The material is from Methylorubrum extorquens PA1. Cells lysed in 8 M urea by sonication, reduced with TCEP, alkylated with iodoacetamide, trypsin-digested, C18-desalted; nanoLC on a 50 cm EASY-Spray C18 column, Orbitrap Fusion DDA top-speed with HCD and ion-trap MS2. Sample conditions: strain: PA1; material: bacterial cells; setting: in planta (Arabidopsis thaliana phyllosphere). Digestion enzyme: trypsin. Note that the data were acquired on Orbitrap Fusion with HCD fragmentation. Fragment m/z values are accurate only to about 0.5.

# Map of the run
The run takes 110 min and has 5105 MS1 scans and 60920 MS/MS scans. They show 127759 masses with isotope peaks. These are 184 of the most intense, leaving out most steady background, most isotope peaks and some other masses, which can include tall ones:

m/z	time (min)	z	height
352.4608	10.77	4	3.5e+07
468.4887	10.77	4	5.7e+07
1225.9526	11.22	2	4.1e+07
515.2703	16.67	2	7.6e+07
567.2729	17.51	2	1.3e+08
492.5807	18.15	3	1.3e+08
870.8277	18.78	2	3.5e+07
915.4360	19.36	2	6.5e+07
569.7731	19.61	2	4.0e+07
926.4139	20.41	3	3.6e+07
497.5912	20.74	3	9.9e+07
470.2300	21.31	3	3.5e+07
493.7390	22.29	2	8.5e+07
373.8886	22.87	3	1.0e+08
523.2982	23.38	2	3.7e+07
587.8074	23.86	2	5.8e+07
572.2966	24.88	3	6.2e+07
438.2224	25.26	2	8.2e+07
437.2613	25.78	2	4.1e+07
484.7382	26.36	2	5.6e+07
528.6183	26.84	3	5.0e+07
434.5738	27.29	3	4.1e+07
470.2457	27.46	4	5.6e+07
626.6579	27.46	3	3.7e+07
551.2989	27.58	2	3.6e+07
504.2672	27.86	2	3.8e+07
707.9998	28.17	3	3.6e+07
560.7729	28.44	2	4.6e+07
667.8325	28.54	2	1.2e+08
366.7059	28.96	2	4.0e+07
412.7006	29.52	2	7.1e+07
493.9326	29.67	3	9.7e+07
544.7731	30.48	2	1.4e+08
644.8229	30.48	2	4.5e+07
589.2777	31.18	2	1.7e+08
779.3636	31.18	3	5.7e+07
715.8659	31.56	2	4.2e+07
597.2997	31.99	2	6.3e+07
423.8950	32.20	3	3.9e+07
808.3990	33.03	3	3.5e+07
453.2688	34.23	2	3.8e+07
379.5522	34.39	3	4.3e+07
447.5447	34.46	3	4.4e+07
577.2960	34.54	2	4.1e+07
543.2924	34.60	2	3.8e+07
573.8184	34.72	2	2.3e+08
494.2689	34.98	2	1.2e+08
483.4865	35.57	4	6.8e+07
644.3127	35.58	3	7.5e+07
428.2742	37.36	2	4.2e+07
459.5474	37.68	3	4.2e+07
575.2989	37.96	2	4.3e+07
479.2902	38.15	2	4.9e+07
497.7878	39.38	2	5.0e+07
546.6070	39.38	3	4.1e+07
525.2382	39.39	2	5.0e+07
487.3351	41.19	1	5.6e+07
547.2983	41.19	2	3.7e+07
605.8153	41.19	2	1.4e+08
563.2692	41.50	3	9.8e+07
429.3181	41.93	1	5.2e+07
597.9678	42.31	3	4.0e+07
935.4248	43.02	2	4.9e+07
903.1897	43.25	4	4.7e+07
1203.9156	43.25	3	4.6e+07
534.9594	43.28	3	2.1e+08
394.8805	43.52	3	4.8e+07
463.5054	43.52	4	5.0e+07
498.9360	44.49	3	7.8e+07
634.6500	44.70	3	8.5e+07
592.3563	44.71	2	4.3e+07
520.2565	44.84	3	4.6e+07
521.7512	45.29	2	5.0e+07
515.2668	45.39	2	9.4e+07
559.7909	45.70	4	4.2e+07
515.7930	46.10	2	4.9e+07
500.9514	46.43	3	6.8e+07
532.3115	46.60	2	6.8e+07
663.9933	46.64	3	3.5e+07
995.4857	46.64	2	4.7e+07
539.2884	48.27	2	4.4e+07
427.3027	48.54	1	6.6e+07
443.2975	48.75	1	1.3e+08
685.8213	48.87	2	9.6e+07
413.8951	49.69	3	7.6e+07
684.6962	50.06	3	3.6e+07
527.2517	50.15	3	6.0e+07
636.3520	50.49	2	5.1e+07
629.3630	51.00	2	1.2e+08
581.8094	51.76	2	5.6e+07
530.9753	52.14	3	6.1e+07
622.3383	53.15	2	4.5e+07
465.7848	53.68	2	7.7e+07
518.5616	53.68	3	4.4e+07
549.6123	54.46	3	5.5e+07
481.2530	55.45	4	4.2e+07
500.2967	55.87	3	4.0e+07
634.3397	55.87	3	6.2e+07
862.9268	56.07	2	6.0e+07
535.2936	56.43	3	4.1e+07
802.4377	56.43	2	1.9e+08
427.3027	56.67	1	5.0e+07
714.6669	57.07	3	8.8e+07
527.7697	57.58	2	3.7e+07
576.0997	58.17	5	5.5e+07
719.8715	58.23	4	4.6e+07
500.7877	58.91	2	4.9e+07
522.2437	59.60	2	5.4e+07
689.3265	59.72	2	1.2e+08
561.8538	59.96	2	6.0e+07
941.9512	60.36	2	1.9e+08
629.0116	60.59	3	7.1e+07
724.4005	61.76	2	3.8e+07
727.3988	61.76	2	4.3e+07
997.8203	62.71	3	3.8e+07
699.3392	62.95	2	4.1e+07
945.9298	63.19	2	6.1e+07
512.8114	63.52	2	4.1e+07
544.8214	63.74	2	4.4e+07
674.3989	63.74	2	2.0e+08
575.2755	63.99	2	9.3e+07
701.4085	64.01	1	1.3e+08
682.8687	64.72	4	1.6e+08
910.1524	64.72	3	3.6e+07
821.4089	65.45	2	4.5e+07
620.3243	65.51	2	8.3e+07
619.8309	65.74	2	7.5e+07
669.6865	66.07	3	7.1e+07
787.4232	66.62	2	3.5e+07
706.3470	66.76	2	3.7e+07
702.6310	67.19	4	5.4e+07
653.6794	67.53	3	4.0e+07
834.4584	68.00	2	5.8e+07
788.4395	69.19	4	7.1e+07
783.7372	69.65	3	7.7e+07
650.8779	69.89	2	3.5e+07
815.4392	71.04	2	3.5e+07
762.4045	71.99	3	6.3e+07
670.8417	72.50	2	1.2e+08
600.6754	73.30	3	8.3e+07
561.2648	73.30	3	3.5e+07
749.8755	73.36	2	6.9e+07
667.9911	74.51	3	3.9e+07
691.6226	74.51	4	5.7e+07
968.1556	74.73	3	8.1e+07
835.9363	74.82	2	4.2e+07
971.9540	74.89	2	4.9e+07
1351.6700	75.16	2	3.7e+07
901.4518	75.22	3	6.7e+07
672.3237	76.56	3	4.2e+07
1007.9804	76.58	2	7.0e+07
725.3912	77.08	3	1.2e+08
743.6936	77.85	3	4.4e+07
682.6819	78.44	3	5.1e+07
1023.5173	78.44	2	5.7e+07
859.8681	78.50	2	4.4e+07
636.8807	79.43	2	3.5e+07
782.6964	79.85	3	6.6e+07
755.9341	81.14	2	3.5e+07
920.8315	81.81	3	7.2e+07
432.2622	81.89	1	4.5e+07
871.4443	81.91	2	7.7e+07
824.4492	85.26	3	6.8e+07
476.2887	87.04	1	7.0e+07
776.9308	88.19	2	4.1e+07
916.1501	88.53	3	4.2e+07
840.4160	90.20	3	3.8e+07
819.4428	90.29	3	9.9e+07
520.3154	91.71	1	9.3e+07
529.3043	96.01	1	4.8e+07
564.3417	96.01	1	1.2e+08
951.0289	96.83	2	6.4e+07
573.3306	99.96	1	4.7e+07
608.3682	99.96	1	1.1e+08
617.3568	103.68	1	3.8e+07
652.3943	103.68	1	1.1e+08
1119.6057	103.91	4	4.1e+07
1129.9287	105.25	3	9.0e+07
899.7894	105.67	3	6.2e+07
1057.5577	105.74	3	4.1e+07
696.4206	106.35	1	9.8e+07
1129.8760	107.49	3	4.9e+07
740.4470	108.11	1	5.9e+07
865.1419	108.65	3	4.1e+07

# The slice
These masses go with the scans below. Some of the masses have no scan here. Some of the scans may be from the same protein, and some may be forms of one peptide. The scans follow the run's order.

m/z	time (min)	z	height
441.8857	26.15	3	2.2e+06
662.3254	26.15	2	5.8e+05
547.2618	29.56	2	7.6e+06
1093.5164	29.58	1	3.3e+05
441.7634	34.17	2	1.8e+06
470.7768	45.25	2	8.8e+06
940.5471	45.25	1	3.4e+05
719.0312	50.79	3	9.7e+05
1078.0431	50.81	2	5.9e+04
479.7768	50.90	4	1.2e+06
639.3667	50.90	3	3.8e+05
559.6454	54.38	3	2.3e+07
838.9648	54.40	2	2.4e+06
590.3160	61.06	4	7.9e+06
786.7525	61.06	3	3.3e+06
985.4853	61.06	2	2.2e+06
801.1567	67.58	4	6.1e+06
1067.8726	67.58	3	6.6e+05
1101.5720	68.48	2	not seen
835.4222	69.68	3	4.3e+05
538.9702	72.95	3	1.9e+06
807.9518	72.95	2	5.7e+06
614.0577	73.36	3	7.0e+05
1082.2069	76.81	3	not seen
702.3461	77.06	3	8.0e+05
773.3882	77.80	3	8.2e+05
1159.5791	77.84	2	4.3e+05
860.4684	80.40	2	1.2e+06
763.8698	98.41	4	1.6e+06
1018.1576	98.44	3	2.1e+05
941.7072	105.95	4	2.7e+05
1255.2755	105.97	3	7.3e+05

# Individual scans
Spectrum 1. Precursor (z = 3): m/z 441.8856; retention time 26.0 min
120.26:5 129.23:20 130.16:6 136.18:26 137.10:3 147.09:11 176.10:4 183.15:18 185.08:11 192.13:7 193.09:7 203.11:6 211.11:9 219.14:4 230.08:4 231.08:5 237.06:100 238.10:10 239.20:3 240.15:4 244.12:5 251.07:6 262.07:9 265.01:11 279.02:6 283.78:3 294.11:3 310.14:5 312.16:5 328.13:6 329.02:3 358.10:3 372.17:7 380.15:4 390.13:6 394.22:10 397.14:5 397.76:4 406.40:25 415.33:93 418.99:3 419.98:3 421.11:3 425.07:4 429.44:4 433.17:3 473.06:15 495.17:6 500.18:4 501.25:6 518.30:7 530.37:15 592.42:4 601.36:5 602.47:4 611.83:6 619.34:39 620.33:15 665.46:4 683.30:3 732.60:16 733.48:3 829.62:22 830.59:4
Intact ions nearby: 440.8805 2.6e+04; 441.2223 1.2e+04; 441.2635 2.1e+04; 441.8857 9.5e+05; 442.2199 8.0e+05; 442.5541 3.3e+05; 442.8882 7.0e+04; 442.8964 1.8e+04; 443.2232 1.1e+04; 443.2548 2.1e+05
Matched peaks: y1 +K (147.09), y2 +D (262.07), y3 +K (390.13), y4 +Q (518.30), y5 +T (619.34), y6 +L (732.60), y7 +P (829.62), y7^2+ (415.33), y8^2+ +D (473.06), y9^2+ +D (530.37), y10^2+ +Y (611.83), b2 +TY (265.01), b3 +D (380.15), b4 +D (495.17), y1-18 (129.23), y2-18 (244.12), y3-18 (372.17), y7-18^2+ (406.40), a2 (237.06), Imm-Y (136.18), y5 isotope (620.33), y6 isotope (733.48), y7 isotope (830.59)
Candidate sequences: {"TYDDPLTQKDK": "99%"}
From: Chaperone protein DnaK (dnaK, A9W6R7, Methylorubrum extorquens)

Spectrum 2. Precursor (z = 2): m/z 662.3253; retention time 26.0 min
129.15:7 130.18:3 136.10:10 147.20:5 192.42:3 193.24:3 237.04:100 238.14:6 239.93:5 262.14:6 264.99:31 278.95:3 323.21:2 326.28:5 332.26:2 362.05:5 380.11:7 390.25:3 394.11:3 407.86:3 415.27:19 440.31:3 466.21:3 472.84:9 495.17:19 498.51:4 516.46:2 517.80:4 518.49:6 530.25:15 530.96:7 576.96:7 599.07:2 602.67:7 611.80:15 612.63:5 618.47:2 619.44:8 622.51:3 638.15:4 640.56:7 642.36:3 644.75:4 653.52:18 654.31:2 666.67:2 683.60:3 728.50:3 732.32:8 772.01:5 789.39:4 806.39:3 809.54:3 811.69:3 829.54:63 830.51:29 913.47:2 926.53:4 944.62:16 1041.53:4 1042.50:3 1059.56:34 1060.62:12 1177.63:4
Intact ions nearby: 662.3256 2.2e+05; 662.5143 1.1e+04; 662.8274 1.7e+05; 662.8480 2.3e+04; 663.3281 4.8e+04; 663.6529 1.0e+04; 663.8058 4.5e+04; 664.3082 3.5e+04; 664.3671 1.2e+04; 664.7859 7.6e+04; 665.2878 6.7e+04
The same neutral mass as scan 1, in a different charge state and at about the same time. Recurring here: scan 1's y4, y5, y6, y7, y7^2+, y8^2+, y9^2+ and y10^2+.
Matched peaks: y1 +K (147.20), y2 +D (262.14), y3 +K (390.25), y4 +Q (518.49), y5 +T (619.44), y6 +L (732.32), y7 +P (829.54), y7^2+ (415.27), y8 +D (944.62), y8^2+ (472.84), y9 +D (1059.56), y9^2+ (530.25), y10^2+ +Y (611.80), b2 +TY (264.99), b3 +D (380.11), b4 +D (495.17), b7 +PLT (806.39), b10 +QKD (1177.63), y1-18 (129.15), y8-18 (926.53), y9-18 (1041.53), b3-18 (362.05), a2 (237.04), prec-18^2+ (653.52), Imm-Y (136.10), y7 isotope (830.51), y9 isotope (1060.62)
Candidate sequences: {"TYDDPLTQKDK": "99%"}
From: Chaperone protein DnaK (dnaK, A9W6R7, Methylorubrum extorquens)

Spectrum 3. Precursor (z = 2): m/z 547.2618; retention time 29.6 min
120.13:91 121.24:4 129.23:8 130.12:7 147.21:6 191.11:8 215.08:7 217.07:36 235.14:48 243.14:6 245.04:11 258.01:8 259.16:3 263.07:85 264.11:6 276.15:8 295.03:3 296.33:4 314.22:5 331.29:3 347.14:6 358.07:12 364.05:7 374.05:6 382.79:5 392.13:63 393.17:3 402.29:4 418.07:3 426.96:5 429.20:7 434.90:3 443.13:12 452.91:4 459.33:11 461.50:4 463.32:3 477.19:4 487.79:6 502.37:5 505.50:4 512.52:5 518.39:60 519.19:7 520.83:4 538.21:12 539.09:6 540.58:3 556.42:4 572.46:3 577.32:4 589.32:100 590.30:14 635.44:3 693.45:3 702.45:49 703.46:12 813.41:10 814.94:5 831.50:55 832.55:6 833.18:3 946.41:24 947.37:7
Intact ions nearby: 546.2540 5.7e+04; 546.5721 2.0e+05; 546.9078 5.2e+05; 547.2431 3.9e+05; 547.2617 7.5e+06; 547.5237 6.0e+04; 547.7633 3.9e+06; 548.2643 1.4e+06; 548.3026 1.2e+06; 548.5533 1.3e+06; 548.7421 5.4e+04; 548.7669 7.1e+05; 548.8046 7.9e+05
Matched peaks: y1 +K (147.21), y2 +E (276.15), y3 +A (347.14), y5 +GN (518.39), y6 +A (589.32), y7 +L (702.45), y8 +E (831.50), y9 +D (946.41), b2 +FD (263.07), b3 +E (392.13), b9 (947.37), y1-18 (129.23), y4-18 (443.13), y8-18 (813.41), b2-18 (245.04), b3-18 (374.05), a2 (235.14), a3 (364.05), a4 (477.19), prec-18^2+ (538.21), b3 isotope (393.17), y5 isotope (519.19), y6 isotope (590.30), y7 isotope (703.46), y8 isotope (832.55)
Candidate sequences: {"FDELAGNAEK": "99%"}
From: OsmC family protein (KEC54_12980, A0AAX3WQ73, Methylorubrum extorquens)

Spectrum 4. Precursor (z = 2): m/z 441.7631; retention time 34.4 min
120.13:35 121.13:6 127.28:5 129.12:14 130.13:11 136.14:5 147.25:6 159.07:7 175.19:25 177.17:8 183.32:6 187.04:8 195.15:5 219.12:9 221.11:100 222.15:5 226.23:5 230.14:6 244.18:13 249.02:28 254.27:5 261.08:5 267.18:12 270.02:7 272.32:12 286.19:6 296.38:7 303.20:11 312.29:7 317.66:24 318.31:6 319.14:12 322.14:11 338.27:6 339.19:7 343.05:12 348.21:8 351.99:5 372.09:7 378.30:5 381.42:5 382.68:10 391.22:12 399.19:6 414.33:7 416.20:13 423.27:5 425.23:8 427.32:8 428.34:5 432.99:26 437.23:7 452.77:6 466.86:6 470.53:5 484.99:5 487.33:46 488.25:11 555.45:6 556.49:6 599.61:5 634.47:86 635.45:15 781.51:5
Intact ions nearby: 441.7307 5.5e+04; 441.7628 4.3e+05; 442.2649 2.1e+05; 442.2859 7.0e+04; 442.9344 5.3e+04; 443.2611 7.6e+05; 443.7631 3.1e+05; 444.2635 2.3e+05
Matched peaks: y1 +R (175.19), y2 +K (303.20), y3 +I (416.20), y4 +A (487.33), y4^2+ (244.18), y5 +F (634.47), y5^2+ (317.66), y6 +F (781.51), y6^2+ (391.22), b2 +TF (249.02), y2-17 (286.19), b3-18 (378.30), a2 (221.11), prec-18^2+ (432.99), Imm-F (120.13), y4 isotope (488.25), y5 isotope (635.45)
Candidate sequences: {"TFFAIKR": "99%"}
From: Chaperone protein DnaK (dnaK, A9W6R7, Methylorubrum extorquens)

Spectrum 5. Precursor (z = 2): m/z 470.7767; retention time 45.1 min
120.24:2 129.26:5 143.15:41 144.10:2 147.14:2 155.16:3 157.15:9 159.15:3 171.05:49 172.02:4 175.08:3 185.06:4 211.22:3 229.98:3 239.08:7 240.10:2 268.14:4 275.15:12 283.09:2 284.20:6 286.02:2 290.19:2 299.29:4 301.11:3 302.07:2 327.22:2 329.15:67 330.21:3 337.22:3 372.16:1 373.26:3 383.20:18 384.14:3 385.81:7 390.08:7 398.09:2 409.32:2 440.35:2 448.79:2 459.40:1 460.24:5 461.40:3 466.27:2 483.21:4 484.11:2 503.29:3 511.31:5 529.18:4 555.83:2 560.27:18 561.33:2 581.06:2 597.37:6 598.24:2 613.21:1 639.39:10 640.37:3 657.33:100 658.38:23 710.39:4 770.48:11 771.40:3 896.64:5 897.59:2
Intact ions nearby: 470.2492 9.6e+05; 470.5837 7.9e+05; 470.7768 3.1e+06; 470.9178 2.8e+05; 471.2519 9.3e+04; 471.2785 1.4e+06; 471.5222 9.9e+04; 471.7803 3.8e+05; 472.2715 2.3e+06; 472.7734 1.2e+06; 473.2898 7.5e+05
Matched peaks: y1 +K (147.14), y3 +GA (275.15), y4 +D (390.08), y5 +I (503.29), y6 +G (560.27), y7 +P (657.33), y7^2+ (329.15), y8 +I (770.48), y8^2+ (385.81), b2 +AV (171.05), b3 +I (284.20), y7-18 (639.39), a2 (143.15), y6 isotope (561.33), y7 isotope (658.38), y8 isotope (771.40)
Candidate sequences: {"AVIPGIDGAK": "99%"}
From: OsmC family protein (KEC54_12980, A0AAX3WQ73, Methylorubrum extorquens)

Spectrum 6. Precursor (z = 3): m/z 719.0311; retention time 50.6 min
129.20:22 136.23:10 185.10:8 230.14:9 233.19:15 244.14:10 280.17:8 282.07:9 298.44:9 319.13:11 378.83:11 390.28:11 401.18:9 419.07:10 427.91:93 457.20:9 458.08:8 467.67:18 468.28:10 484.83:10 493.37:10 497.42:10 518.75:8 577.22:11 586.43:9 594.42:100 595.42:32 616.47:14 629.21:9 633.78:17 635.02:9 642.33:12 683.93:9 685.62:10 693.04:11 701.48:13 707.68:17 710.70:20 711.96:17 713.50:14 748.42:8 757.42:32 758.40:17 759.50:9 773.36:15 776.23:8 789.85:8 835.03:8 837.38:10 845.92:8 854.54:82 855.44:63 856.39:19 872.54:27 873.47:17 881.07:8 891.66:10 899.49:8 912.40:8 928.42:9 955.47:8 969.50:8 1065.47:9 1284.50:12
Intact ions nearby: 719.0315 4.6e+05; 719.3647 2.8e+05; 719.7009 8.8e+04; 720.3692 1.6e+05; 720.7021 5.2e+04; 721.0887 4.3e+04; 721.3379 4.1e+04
Matched peaks: y3 +NTR (390.28), y6 +YGF (757.42), y7 +P (854.54), y7^2+ (427.91), b6 (629.21), b8 +SG (773.36), b9 +V (872.54), b10^2+ +L (493.37), y7-17 (837.38), y9-18 (1065.47), y5 or b12^2+ (594.42), y11^2+ or b13-18^2+ (642.33), Imm-Y (136.23), y6 isotope (758.40), b9 isotope (873.47)
Candidate sequences: {"GKITTQSGVLSDNPYGFNTR": "90%"}
From: OsmC family protein (KEC54_12980, A0AAX3WQ73, Methylorubrum extorquens)

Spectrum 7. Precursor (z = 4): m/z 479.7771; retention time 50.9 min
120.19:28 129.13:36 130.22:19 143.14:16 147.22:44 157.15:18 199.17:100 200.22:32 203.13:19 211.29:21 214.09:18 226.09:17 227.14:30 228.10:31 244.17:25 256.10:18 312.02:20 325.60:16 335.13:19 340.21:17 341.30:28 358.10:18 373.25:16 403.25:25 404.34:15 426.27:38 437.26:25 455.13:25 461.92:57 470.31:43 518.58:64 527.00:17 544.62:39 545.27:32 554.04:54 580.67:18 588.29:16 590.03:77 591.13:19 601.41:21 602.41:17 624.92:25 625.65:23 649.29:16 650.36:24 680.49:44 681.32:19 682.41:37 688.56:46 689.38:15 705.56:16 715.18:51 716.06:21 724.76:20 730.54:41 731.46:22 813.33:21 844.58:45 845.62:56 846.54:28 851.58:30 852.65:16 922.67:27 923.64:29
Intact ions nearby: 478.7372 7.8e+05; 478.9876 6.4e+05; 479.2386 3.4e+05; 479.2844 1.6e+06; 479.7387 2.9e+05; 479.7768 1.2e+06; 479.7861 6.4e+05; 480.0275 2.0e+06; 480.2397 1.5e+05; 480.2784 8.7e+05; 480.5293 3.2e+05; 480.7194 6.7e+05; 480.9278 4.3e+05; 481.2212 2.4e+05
Matched peaks: y1 +K (147.22), y3 +KK (403.25), y6 +GLD (688.56), y7 +Y (851.58), y8 +A (922.67), y8^2+ (461.92), y9^2+ +L (518.58), y10^2+ +A (554.04), y12^2+ +AA (624.92), y16^2+ (845.62), b3 +IIN (341.30), b4 +E (470.31), a2 (199.17), y6 isotope (689.38), y7 isotope (852.65)
Candidate sequences: {"IINEPTAAALAYGLDKKK": "99%"}
From: Chaperone protein DnaK (dnaK, A9W6R7, Methylorubrum extorquens)

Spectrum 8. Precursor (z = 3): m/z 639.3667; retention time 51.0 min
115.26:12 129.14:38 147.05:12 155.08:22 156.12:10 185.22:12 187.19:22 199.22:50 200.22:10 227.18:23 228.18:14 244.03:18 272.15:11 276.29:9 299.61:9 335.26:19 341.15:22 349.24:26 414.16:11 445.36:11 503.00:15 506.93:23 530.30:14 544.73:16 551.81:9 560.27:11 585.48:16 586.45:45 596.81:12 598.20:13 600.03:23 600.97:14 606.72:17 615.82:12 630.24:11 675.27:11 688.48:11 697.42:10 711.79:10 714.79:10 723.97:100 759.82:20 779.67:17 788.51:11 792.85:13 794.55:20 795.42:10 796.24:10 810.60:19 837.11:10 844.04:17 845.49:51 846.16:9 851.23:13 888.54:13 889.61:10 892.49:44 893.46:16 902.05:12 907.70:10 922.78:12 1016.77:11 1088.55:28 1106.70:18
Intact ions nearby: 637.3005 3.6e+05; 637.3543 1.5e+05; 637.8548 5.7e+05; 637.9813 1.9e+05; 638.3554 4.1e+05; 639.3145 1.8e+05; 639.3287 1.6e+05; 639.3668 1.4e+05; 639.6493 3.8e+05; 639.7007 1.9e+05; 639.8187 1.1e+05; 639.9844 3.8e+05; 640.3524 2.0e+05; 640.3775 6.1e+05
The same neutral mass as scan 7, at another charge and at about the same time. Recurring here: that scan's b3, y1, y6 and y16^2+.
Matched peaks: y1 +K (147.05), y6 (688.48), y10 (1106.70), y13^2+ +TAA (675.27), y14^2+ +P (723.97), y15^2+ +E (788.51), y16^2+ +N (845.49), y17^2+ +I (902.05), b2 +II (227.18), b3 +N (341.15), b8 (810.60), y1-18 (129.14), a2 (199.22)
Candidate sequences: {"IINEPTAAALAYGLDKKK": "99%"}
From: Chaperone protein DnaK (dnaK, A9W6R7, Methylorubrum extorquens)

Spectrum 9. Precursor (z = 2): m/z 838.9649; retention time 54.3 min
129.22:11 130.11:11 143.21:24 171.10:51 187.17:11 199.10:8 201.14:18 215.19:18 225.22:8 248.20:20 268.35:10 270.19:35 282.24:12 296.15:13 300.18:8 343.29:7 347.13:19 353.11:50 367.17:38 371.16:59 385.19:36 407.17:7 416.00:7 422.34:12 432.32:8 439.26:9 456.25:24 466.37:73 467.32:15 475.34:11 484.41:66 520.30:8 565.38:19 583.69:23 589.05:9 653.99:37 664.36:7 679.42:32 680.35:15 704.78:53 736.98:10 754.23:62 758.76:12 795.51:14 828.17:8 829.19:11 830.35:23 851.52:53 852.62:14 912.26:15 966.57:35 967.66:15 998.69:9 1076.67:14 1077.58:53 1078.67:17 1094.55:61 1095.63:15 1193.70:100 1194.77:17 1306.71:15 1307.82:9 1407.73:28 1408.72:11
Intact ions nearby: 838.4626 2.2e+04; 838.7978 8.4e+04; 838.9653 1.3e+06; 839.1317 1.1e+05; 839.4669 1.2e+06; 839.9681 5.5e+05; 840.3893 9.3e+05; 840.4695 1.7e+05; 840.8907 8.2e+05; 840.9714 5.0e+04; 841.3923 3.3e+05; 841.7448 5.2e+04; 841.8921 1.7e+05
Matched peaks: y2 +TK (248.20), y3 +V (347.13), y4 +K (475.34), y6 +GF (679.42), y8 +GD (851.52), y9 +D (966.57), y10 +Q (1094.55), y11 +V (1193.70), y12 +L (1306.71), y12^2+ (653.99), y13 +T (1407.73), y13^2+ (704.78), y14^2+ +V (754.23), b2 +AV (171.10), b3 +V (270.19), b4 +T (371.16), b5 +L (484.41), b10 (998.69), y1-18 (129.22), y1-17 (130.11), b4-18 (353.11), b5-18 (466.37), b6-18 (565.38), a2 (143.21), a4 (343.29), a5 (456.25), b5-18 isotope (467.32), y6 isotope (680.35), y8 isotope (852.62), y9 isotope (967.66), y10 isotope (1095.63), y11 isotope (1194.77), y12 isotope (1307.82), y13 isotope (1408.72)
Candidate sequences: {"AVVTLVQDGDGFKVTK": "99%"}
From: OsmC family protein (KEC54_12980, A0AAX3WQ73, Methylorubrum extorquens)

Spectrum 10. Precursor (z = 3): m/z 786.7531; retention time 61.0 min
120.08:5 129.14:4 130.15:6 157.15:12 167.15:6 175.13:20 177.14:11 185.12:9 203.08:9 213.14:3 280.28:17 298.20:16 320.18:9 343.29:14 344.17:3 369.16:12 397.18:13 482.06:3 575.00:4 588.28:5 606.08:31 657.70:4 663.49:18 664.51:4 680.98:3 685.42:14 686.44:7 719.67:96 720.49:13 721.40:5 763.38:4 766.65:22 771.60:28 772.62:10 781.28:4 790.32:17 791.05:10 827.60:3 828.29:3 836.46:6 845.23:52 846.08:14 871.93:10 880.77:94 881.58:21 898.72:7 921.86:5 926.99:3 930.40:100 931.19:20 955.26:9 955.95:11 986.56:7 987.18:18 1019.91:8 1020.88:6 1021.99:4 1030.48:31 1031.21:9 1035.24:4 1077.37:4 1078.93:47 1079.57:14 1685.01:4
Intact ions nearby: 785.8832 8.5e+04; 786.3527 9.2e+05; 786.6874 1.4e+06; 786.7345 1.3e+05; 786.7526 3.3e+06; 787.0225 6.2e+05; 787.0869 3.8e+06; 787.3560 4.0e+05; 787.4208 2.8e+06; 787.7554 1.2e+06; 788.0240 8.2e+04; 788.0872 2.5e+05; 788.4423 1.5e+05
Matched peaks: y1 +R (175.13), y11^2+ (606.08), y12^2+ +D (663.49), y14^2+ +TD (771.60), y15^2+ +F (845.23), y17^2+ +VA (930.40), y18^2+ +I (986.56), y19^2+ +S (1030.48), y20^2+ +P (1078.93), y20^3+ (719.67), b2 +TT (203.08), b11^2+ (575.00), y1-18 (157.15), b2-18 (185.12), b4-18 (369.16), y16^2+ or b17^2+ (880.77), Imm-F (120.08)
Candidate sequences: {"TTPSIVAFTDDGERLVGQPAKR": "99%"}
From: Chaperone protein DnaK (dnaK, A9W6R7, Methylorubrum extorquens)

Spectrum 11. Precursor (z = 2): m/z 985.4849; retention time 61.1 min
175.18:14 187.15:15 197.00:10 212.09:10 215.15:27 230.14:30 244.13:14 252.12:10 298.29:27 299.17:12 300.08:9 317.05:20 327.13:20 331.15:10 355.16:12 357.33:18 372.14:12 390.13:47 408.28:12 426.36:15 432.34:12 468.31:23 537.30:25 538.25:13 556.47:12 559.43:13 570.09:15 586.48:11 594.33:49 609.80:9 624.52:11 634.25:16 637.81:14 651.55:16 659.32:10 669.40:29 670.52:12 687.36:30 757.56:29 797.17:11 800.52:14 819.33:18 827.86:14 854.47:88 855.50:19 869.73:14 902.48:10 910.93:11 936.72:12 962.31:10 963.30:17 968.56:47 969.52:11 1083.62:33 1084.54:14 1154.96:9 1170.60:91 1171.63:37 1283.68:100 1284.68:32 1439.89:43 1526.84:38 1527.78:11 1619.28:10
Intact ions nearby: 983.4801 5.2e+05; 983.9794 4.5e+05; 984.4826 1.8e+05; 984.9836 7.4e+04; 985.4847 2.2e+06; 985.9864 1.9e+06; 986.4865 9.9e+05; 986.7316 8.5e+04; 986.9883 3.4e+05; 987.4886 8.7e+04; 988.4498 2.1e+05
Relative to scan 6, this peptide measures about 185.12 Da lighter. Recurring here: scan 6's y3, y6 and y7. Shifted by that mass: that scan's b9 to 687.36 (b7 here).
Matched peaks: y1 +R (175.18), y3 +NT (390.13), y4 +F (537.30), y5 +G (594.33), y6 +Y (757.56), y7 +P (854.47), y8 +N (968.56), y9 +D (1083.62), y10 +S (1170.60), y11 +L (1283.68), y13 +GV (1439.89), y14 +S (1526.84), b2 +IT (215.15), b7 (687.36), b8 +L (800.52), b3-18 (298.29), b4-18 (426.36), b7-18 (669.40), a2 (187.15), a7 (659.32), y16-18^2+ or b9-18 (869.73), y7 isotope (855.50), y8 isotope (969.52), y9 isotope (1084.54), y10 isotope (1171.63), y11 isotope (1284.68), y14 isotope (1527.78)
Candidate sequences: {"ITTQSGVLSDNPYGFNTR": "99%"}
From: OsmC family protein (KEC54_12980, A0AAX3WQ73, Methylorubrum extorquens)

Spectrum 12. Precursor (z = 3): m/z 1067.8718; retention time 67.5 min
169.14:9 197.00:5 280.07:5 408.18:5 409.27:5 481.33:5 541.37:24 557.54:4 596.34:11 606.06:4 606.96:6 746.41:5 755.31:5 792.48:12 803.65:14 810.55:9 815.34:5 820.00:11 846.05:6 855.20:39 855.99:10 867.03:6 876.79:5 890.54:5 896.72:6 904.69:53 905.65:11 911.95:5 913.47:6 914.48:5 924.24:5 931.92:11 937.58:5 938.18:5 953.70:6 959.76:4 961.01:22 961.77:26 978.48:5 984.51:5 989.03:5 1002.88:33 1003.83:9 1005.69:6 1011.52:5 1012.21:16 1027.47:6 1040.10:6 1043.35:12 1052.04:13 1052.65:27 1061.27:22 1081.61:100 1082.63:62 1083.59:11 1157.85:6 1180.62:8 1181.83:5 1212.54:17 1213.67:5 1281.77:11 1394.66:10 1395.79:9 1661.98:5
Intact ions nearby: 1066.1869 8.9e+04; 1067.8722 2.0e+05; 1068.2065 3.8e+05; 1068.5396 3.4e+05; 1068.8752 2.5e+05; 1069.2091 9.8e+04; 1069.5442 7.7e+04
Matched peaks: y7 (913.47), y8 +A (984.51), y9 +P (1081.61), y9^2+ (541.37), y10 +V (1180.62), y11 +T (1281.77), y12 +I (1394.66), b9 (1027.47), b11 +GQ (1212.54), b11^2+ (606.96), b14^2+ +PVT (755.31), b16^2+ +QA (855.20), b17^2+ +V (904.69), b18^2+ +I (961.01), b19^2+ +T (1011.52), b20^2+ +V (1061.27), b14-18^2+ (746.41), b15-18^2+ (810.55), b16-18^2+ (846.05), b19-18^2+ (1002.88), b20-18^2+ (1052.04), y9 isotope (1082.63), b11 isotope (1213.67), y12 isotope (1395.79)
Candidate sequences: {"MKETAESHLGQPVTQAVITVPAYFNDAQR": "90%"}
From: Chaperone protein DnaK (dnaK, A9W6R7, Methylorubrum extorquens)

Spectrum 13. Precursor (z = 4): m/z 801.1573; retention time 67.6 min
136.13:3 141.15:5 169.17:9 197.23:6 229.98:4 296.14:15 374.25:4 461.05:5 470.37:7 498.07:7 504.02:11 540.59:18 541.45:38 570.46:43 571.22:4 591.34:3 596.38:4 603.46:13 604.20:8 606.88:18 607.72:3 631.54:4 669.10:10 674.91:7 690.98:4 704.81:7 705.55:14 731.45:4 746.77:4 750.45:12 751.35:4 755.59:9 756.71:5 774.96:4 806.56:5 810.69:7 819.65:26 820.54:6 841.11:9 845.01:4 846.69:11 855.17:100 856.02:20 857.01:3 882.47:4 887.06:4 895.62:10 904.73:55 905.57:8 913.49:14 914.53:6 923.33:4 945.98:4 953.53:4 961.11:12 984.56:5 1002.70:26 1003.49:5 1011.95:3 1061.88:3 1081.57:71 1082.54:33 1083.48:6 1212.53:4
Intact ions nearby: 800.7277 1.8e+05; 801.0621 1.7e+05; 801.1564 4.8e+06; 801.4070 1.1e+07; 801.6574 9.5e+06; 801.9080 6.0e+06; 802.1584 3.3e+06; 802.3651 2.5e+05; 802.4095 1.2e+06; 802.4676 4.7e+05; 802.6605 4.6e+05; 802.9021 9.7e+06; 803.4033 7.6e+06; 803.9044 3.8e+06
Same neutral mass as scan 12, at another charge and at about the same time. The peaks in common include that scan's b14^2+, b16^2+, b17^2+, b18^2+, y7, y8, y9 and y9^2+.
Matched peaks: y3 +AQR (374.25), y5 +ND (603.46), y6 +F (750.45), y7 +Y (913.49), y8 +A (984.56), y9 +P (1081.57), y9^2+ (541.45), b11 (1212.53), b11^2+ (606.88), b14^2+ +PVT (755.59), b14^3+ (504.02), b15^2+ +Q (819.65), b16^2+ +A (855.17), b16^3+ (570.46), b17^2+ +V (904.73), b18^2+ +I (961.11), b19-18^2+ (1002.70), b17-18^2+ or y7-18 (895.62), Imm-Y (136.13), y6 isotope (751.35), y9 isotope (1082.54)
Candidate sequences: {"MKETAESHLGQPVTQAVITVPAYFNDAQR": "99%"}
From: Chaperone protein DnaK (dnaK, A9W6R7, Methylorubrum extorquens)

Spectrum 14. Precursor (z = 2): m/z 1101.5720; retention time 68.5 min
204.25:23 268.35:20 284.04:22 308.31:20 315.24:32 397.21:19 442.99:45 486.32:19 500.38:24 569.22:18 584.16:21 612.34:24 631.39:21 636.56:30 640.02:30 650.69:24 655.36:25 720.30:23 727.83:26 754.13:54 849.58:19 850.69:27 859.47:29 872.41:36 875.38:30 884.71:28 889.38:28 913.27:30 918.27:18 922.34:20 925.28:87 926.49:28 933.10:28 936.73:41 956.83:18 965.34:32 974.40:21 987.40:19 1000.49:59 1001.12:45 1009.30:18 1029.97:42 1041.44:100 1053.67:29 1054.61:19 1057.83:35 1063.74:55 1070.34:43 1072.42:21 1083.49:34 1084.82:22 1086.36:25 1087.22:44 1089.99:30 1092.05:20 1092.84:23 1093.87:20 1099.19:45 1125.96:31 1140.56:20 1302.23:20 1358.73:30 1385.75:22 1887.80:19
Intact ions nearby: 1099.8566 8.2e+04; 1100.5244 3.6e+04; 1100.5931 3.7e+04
Matched peaks: y3 +PAK (315.24), y4 +Q (442.99), y13 (1385.75), y19^2+ (1000.49), b9 (918.27), b18 (1887.80), y5 or b5 (500.38), prec-18^2+ (1092.84)
Candidate sequences: {"TTPSIVAFTDDGERLVGQPAK": "90%"}
From: Chaperone protein DnaK (dnaK, A9W6R7, Methylorubrum extorquens)

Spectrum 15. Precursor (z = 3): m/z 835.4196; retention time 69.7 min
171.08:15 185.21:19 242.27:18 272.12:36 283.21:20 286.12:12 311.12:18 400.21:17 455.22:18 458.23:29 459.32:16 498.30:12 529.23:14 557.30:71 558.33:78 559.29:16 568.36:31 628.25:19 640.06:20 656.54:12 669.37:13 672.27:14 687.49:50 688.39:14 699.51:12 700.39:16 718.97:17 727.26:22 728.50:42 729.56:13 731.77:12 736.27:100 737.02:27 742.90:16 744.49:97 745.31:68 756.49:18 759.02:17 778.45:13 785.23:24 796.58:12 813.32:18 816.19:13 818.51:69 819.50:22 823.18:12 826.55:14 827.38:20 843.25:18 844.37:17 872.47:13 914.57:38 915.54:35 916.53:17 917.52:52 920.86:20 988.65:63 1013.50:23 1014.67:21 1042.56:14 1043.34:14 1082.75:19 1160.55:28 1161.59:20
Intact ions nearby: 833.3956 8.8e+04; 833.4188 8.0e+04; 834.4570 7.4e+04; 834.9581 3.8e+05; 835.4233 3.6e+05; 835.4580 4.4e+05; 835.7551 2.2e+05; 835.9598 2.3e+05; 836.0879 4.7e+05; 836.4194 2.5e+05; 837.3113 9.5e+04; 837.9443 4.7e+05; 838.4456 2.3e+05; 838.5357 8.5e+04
Matched peaks: y2 +PR (272.12), y3 +Q (400.21), y5 +GT (558.33), y6 +E (687.49), y7 +M (818.51), y8 +V (917.52), y9 +A (988.65), y15^2+ (826.55), y22^2+ (1160.55), b5 (455.22), b6 +I (568.36), b8 +DL (796.58), b15^2+ (759.02), y6-18 (669.37), b8-18 (778.45), y5 isotope (559.29), y6 isotope (688.39), y7 isotope (819.50)
Candidate sequences: {"GKVIGIDLGTTN(+0.98)SC(+57.02)VAVMEGTQPR": "90%"}
From: Chaperone protein DnaK (dnaK, A9W6R7, Methylorubrum extorquens)

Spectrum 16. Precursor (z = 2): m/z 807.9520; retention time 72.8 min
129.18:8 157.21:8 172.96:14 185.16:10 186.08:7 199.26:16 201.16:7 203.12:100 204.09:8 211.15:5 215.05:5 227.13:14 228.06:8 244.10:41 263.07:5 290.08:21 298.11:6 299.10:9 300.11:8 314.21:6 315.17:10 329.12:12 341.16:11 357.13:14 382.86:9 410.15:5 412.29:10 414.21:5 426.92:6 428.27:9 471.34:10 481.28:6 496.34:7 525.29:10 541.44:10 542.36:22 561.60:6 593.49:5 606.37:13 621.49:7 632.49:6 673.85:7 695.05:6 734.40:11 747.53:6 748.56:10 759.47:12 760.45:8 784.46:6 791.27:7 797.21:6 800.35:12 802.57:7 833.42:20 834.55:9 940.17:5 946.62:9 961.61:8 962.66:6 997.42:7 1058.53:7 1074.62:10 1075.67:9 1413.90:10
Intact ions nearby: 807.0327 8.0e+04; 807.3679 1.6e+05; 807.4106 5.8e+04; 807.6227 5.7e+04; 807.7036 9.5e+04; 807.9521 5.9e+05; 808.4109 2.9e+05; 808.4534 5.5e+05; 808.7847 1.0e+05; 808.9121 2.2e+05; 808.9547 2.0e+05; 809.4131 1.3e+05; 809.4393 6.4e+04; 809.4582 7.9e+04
Matched peaks: y2 +PS (203.12), y3 +S (290.08), y6 +KTL (632.49), y7 +D (747.53), y9 +TL (961.61), y9^2+ (481.28), y10 +I (1074.62), y13^2+ +NAE (695.05), b2 +LL (227.13), b3 +N (341.16), b4 +A (412.29), b5 +E (541.44), y2-18 (185.16), y11-18^2+ (593.49), a2 (199.26), y9 isotope (962.66)
Candidate sequences: {"LLNAEITLDKTLSPS": "99%"}
From: a variant or close relative of OsmC family protein (KEC54_12980, A0AAX3WQ73, Methylorubrum extorquens)

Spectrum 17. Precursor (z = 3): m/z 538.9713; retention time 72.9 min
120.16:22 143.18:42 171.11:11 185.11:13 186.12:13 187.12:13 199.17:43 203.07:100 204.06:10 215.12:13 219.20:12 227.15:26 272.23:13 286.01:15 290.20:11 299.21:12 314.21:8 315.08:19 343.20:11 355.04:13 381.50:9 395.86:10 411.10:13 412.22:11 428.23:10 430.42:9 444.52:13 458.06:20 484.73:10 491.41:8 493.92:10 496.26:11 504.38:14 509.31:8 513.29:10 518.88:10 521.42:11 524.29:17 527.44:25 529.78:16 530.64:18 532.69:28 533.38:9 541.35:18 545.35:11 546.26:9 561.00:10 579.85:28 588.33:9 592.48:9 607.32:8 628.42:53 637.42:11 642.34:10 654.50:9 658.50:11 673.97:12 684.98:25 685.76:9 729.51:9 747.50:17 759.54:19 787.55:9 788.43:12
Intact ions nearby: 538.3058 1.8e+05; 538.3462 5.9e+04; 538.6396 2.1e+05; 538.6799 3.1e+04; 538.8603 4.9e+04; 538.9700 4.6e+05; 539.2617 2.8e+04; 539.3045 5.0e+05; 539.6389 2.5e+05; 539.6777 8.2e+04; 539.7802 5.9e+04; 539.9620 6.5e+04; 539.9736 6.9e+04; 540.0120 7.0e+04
The same neutral mass as scan 16, in a different charge state and at about the same time. Recurring here: that scan's b2, b5, y2, y3 and y7.
Matched peaks: y2 +PS (203.07), y3 +S (290.20), y5 +TL (504.38), y7 +DK (747.50), b2 +LL (227.15), b5 +NAE (541.35), a2 (199.17)
Candidate sequences: {"LLNAEITLDKTLSPS": "99%"}
From: a variant or close relative of OsmC family protein (KEC54_12980, A0AAX3WQ73, Methylorubrum extorquens)

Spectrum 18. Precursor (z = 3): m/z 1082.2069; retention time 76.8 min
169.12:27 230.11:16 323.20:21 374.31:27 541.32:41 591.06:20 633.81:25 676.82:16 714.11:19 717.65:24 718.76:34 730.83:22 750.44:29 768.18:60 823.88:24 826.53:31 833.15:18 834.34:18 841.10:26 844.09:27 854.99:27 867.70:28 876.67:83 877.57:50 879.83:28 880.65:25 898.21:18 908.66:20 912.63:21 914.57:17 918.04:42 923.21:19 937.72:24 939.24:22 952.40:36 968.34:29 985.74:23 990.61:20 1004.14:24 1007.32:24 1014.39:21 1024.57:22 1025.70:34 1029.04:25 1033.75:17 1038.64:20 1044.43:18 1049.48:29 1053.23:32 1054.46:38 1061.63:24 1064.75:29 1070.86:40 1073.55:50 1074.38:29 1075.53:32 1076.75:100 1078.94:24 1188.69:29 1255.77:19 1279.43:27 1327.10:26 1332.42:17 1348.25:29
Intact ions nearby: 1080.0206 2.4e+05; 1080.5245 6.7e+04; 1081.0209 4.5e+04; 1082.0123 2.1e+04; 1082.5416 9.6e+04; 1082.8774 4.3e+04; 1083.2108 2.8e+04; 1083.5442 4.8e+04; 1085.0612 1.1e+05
Matched peaks: no ion series assigned
Candidate sequences: none found

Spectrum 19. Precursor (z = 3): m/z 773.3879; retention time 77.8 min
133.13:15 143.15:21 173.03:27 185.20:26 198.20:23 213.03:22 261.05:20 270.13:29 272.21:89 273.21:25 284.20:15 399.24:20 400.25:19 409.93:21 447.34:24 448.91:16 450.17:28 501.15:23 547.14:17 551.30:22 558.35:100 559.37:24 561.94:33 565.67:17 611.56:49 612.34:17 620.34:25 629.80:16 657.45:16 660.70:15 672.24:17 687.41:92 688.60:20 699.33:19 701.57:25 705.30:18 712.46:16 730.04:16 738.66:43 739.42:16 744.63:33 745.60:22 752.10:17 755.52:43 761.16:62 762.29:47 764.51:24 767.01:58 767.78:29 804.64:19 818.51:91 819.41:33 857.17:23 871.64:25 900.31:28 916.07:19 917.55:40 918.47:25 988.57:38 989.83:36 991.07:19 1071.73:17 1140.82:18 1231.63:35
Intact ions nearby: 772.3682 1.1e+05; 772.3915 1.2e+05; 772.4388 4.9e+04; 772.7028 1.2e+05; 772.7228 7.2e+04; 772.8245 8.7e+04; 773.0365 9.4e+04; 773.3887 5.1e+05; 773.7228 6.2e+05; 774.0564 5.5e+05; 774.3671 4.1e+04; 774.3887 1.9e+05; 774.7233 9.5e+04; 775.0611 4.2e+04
Against scan 15, the neutral mass is about 186.10 Da lighter. Shared peaks include that scan's y2, y3, y5, y6, y7, y8 and y9.
Matched peaks: y2 +PR (272.21), y3 +Q (400.25), y5 +GT (558.35), y6 +E (687.41), y7 +M (818.51), y7^2+ (409.93), y8 +V (917.55), y9 +A (988.57), b3 +VIG (270.13), b6 +IDL (611.56), b11 (1071.73), b12 +C(+57.02) (1231.63), b14^2+ +VA (701.57), a2 (185.20), y5 isotope (559.37), y6 isotope (688.60), y7 isotope (819.41), y8 isotope (918.47)
Candidate sequences: {"VIGIDLGTTNSC(+57.02)VAVMEGTQPR": "99%"}
From: Chaperone protein DnaK (dnaK, A9W6R7, Methylorubrum extorquens)

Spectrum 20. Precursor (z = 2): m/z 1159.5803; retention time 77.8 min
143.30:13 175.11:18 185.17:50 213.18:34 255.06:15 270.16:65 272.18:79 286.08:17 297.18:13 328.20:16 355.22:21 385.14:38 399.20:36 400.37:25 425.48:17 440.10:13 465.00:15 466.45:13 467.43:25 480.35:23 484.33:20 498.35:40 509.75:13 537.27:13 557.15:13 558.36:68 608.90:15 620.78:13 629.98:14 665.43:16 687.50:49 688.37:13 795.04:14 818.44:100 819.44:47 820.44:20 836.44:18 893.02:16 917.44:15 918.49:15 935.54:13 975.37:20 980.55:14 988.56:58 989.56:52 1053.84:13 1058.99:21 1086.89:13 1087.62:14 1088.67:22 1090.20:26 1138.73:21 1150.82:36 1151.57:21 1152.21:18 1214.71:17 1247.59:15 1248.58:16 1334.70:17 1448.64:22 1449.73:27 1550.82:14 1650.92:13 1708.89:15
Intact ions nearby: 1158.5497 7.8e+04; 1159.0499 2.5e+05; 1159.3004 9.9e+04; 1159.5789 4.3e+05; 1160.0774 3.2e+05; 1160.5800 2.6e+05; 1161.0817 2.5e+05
The same neutral mass as scan 19, at another charge and at about the same time. The peaks in common include scan 19's b3, y2, y5, y6, y7, y8 and y9.
Matched peaks: y1 +R (175.11), y2 +P (272.18), y5 +GTQ (558.36), y6 +E (687.50), y7 +M (818.44), y8 +V (917.44), y9 +A (988.56), y10 +V (1087.62), y11 +C(+57.02) (1247.59), y12 +S (1334.70), y13 +N (1448.64), y15 +TT (1650.92), y20^2+ (1053.84), b2 +VI (213.18), b3 +G (270.16), b5 +ID (498.35), y4-17 (484.33), b5-18 (480.35), b12-17 (1214.71), a2 (185.17), prec-18^2+ (1150.82), y6 isotope (688.37), y7 isotope (819.44)
Candidate sequences: {"VIGIDLGTTNSC(+57.02)VAVMEGTQPR": "99%"}
From: Chaperone protein DnaK (dnaK, A9W6R7, Methylorubrum extorquens)

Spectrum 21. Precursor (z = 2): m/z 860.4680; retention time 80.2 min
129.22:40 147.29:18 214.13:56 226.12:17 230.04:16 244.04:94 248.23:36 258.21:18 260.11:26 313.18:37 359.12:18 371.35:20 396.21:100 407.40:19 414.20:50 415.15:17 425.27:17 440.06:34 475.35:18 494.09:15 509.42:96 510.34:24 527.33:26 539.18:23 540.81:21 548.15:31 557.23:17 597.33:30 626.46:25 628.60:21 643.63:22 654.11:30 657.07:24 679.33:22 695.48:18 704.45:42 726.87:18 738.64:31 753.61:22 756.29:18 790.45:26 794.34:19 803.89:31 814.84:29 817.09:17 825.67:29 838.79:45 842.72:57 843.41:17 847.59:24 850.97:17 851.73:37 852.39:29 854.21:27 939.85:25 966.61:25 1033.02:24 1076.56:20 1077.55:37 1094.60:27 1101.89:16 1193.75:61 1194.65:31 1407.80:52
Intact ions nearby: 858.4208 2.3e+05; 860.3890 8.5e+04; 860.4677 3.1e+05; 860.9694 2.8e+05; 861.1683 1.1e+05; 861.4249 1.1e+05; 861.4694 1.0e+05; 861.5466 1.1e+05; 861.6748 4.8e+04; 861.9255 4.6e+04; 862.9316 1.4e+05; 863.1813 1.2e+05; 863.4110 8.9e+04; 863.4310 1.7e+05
Compared with scan 9, the neutral mass is about 43.01 Da heavier. The peaks in common include scan 9's y4, y6, y9, y10, y11, y12^2+, y13 and y13^2+. Shifted by that mass: scan 9's b2 to 214.13, b3 to 313.18, b4 to 414.20, b5 to 527.33.
Matched peaks: y1 +K (147.29), y2 +T (248.23), y4 +KV (475.35), y6 +GF (679.33), y7 +D (794.34), y9 +DG (966.61), y10 +Q (1094.60), y10^2+ (548.15), y11 +V (1193.75), y11^2+ (597.33), y12^2+ +L (654.11), y13 +T (1407.80), y13^2+ (704.45), y15^2+ +VV (803.89), b2 +(+43.01)-AV (214.13), b3 +V (313.18), b4 +T (414.20), b5 +L (527.33), b6 +V (626.46), y1-18 (129.22), y10-18 (1076.56), b4-18 (396.21), b5-18 (509.42), prec-18^2+ (851.73), b4 isotope (415.15), b5-18 isotope (510.34), y11 isotope (1194.65)
Candidate sequences: {"(+43.01)-AVVTLVQDGDGFKVTK": "85%"}
From: OsmC family protein (KEC54_12980, A0AAX3WQ73, Methylorubrum extorquens)

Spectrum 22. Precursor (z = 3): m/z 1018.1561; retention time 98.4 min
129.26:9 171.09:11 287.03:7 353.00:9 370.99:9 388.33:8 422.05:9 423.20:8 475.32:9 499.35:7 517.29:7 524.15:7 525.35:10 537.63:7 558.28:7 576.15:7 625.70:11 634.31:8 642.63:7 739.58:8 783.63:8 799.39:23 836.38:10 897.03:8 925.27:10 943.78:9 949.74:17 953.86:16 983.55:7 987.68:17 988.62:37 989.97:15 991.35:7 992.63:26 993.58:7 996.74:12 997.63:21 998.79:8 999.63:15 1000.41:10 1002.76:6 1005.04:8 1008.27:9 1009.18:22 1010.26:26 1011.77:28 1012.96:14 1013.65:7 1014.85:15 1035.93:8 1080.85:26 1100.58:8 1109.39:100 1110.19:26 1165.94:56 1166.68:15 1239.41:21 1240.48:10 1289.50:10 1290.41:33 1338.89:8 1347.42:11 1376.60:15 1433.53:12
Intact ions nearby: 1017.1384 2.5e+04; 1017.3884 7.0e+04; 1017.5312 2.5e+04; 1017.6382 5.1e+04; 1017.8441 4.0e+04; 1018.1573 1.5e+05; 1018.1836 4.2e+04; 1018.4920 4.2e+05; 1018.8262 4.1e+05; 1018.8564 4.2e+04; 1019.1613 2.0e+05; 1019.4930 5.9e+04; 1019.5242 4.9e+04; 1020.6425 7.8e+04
Matched peaks: y3 +FKK (422.05), y8 (999.63), y13^2+ (799.39), y16^2+ +DFD (987.68), y18^2+ +GE (1080.85), y21^2+ +FLG (1239.41), y22^2+ +T (1289.50), y23^2+ +D (1347.42), b5 (475.32), b6 +T (576.15), b2-18 (171.09), b6-18 (558.28), b18-18^2+ (953.86), b8 or y7 (836.38), y19^2+ or b20^2+ (1109.39), y20^2+ or b21^2+ (1165.94)
Candidate sequences: {"STNGDTFLGGEDFDNRVVEYLTAEFKK": "90%"}
From: Chaperone protein DnaK (dnaK, A9W6R7, Methylorubrum extorquens)

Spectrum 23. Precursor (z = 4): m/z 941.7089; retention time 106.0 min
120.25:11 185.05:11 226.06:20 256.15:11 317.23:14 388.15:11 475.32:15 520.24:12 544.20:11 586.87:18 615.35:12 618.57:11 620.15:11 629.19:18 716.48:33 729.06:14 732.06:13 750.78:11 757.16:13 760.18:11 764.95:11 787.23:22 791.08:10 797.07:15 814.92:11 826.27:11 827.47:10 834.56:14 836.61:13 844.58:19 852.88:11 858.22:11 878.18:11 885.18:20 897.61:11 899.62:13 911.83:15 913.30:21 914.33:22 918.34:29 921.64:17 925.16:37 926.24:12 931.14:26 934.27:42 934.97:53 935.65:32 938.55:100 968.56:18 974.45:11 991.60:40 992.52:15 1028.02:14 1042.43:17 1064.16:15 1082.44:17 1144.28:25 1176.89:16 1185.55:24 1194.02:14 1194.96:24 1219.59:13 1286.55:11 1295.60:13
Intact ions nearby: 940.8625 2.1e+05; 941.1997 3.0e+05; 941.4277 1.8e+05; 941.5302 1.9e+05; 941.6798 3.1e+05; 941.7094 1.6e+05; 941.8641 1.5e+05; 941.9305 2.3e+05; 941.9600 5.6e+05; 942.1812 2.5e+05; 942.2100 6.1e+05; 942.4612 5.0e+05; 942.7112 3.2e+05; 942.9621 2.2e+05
Matched peaks: y3 +GLK (317.23), y4 +A (388.15), y5 +S (475.32), y7 +LQ (716.48), y8 +Q (844.58), y9 +F (991.60), y31^3+ (1082.44), b4 (520.24), b22^2+ (1194.02), y9 isotope (992.52)
Candidate sequences: {"FENEPGTNPEELIAAAHASC(+57.02)FTMALAFQLQSAGLK": "90%"}
From: OsmC family protein (KEC54_12980, A0AAX3WQ73, Methylorubrum extorquens)

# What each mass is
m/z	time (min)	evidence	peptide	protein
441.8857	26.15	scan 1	TYDDPLTQKDK	dnaK
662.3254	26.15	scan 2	TYDDPLTQKDK	dnaK
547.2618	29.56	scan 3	FDELAGNAEK	OsmC family protein (A0AAX3WQ73)
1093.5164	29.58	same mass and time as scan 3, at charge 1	FDELAGNAEK	OsmC family protein (A0AAX3WQ73)
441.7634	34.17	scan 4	TFFAIKR	dnaK
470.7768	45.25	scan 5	AVIPGIDGAK	OsmC family protein (A0AAX3WQ73)
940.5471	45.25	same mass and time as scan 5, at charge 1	AVIPGIDGAK	OsmC family protein (A0AAX3WQ73)
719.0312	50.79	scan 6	GKITTQSGVLSDNPYGFNTR	OsmC family protein (A0AAX3WQ73)
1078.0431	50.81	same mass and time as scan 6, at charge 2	GKITTQSGVLSDNPYGFNTR	OsmC family protein (A0AAX3WQ73)
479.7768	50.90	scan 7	IINEPTAAALAYGLDKKK	dnaK
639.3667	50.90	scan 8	IINEPTAAALAYGLDKKK	dnaK
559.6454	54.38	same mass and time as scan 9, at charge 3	AVVTLVQDGDGFKVTK	OsmC family protein (A0AAX3WQ73)
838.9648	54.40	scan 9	AVVTLVQDGDGFKVTK	OsmC family protein (A0AAX3WQ73)
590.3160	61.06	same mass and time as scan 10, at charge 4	TTPSIVAFTDDGERLVGQPAKR	dnaK
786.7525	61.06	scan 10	TTPSIVAFTDDGERLVGQPAKR	dnaK
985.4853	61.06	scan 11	ITTQSGVLSDNPYGFNTR	OsmC family protein (A0AAX3WQ73)
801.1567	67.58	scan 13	MKETAESHLGQPVTQAVITVPAYFNDAQR	dnaK
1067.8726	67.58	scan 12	MKETAESHLGQPVTQAVITVPAYFNDAQR	dnaK
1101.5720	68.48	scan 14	TTPSIVAFTDDGERLVGQPAK	dnaK
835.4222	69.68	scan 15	GKVIGIDLGTTN(+0.98)SC(+57.02)VAVMEGTQPR	dnaK
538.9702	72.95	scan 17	LLNAEITLDKTLSPS	a variant or close relative of OsmC family protein (A0AAX3WQ73)
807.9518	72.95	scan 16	LLNAEITLDKTLSPS	a variant or close relative of OsmC family protein (A0AAX3WQ73)
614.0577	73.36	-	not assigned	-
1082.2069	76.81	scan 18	not assigned	-
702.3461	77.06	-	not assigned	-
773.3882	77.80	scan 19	VIGIDLGTTNSC(+57.02)VAVMEGTQPR	dnaK
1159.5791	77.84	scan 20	VIGIDLGTTNSC(+57.02)VAVMEGTQPR	dnaK
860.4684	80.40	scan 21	(+43.01)-AVVTLVQDGDGFKVTK	OsmC family protein (A0AAX3WQ73)
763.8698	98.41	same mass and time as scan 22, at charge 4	STNGDTFLGGEDFDNRVVEYLTAEFKK	dnaK
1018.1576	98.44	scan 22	STNGDTFLGGEDFDNRVVEYLTAEFKK	dnaK
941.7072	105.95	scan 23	FENEPGTNPEELIAAAHASC(+57.02)FTMALAFQLQSAGLK	OsmC family protein (A0AAX3WQ73)
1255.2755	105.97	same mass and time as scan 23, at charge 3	FENEPGTNPEELIAAAHASC(+57.02)FTMALAFQLQSAGLK	OsmC family protein (A0AAX3WQ73)

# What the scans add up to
- Scans 1, 2, 4, 7, 8, 10, 12, 13, 14, 15, 19, 20 and 22: 9 peptides of Chaperone protein DnaK (dnaK, A9W6R7, Methylorubrum extorquens). These scans cover residues 2-25, 35-56, 65-71, 76-86, 123-151, 168-185 and 215-241 of its 639 residues.
- Scans 3, 5, 6, 9, 11, 16, 17, 21 and 23: 7 peptides of OsmC family protein (KEC54_12980, A0AAX3WQ73, Methylorubrum extorquens) or of its close relatives.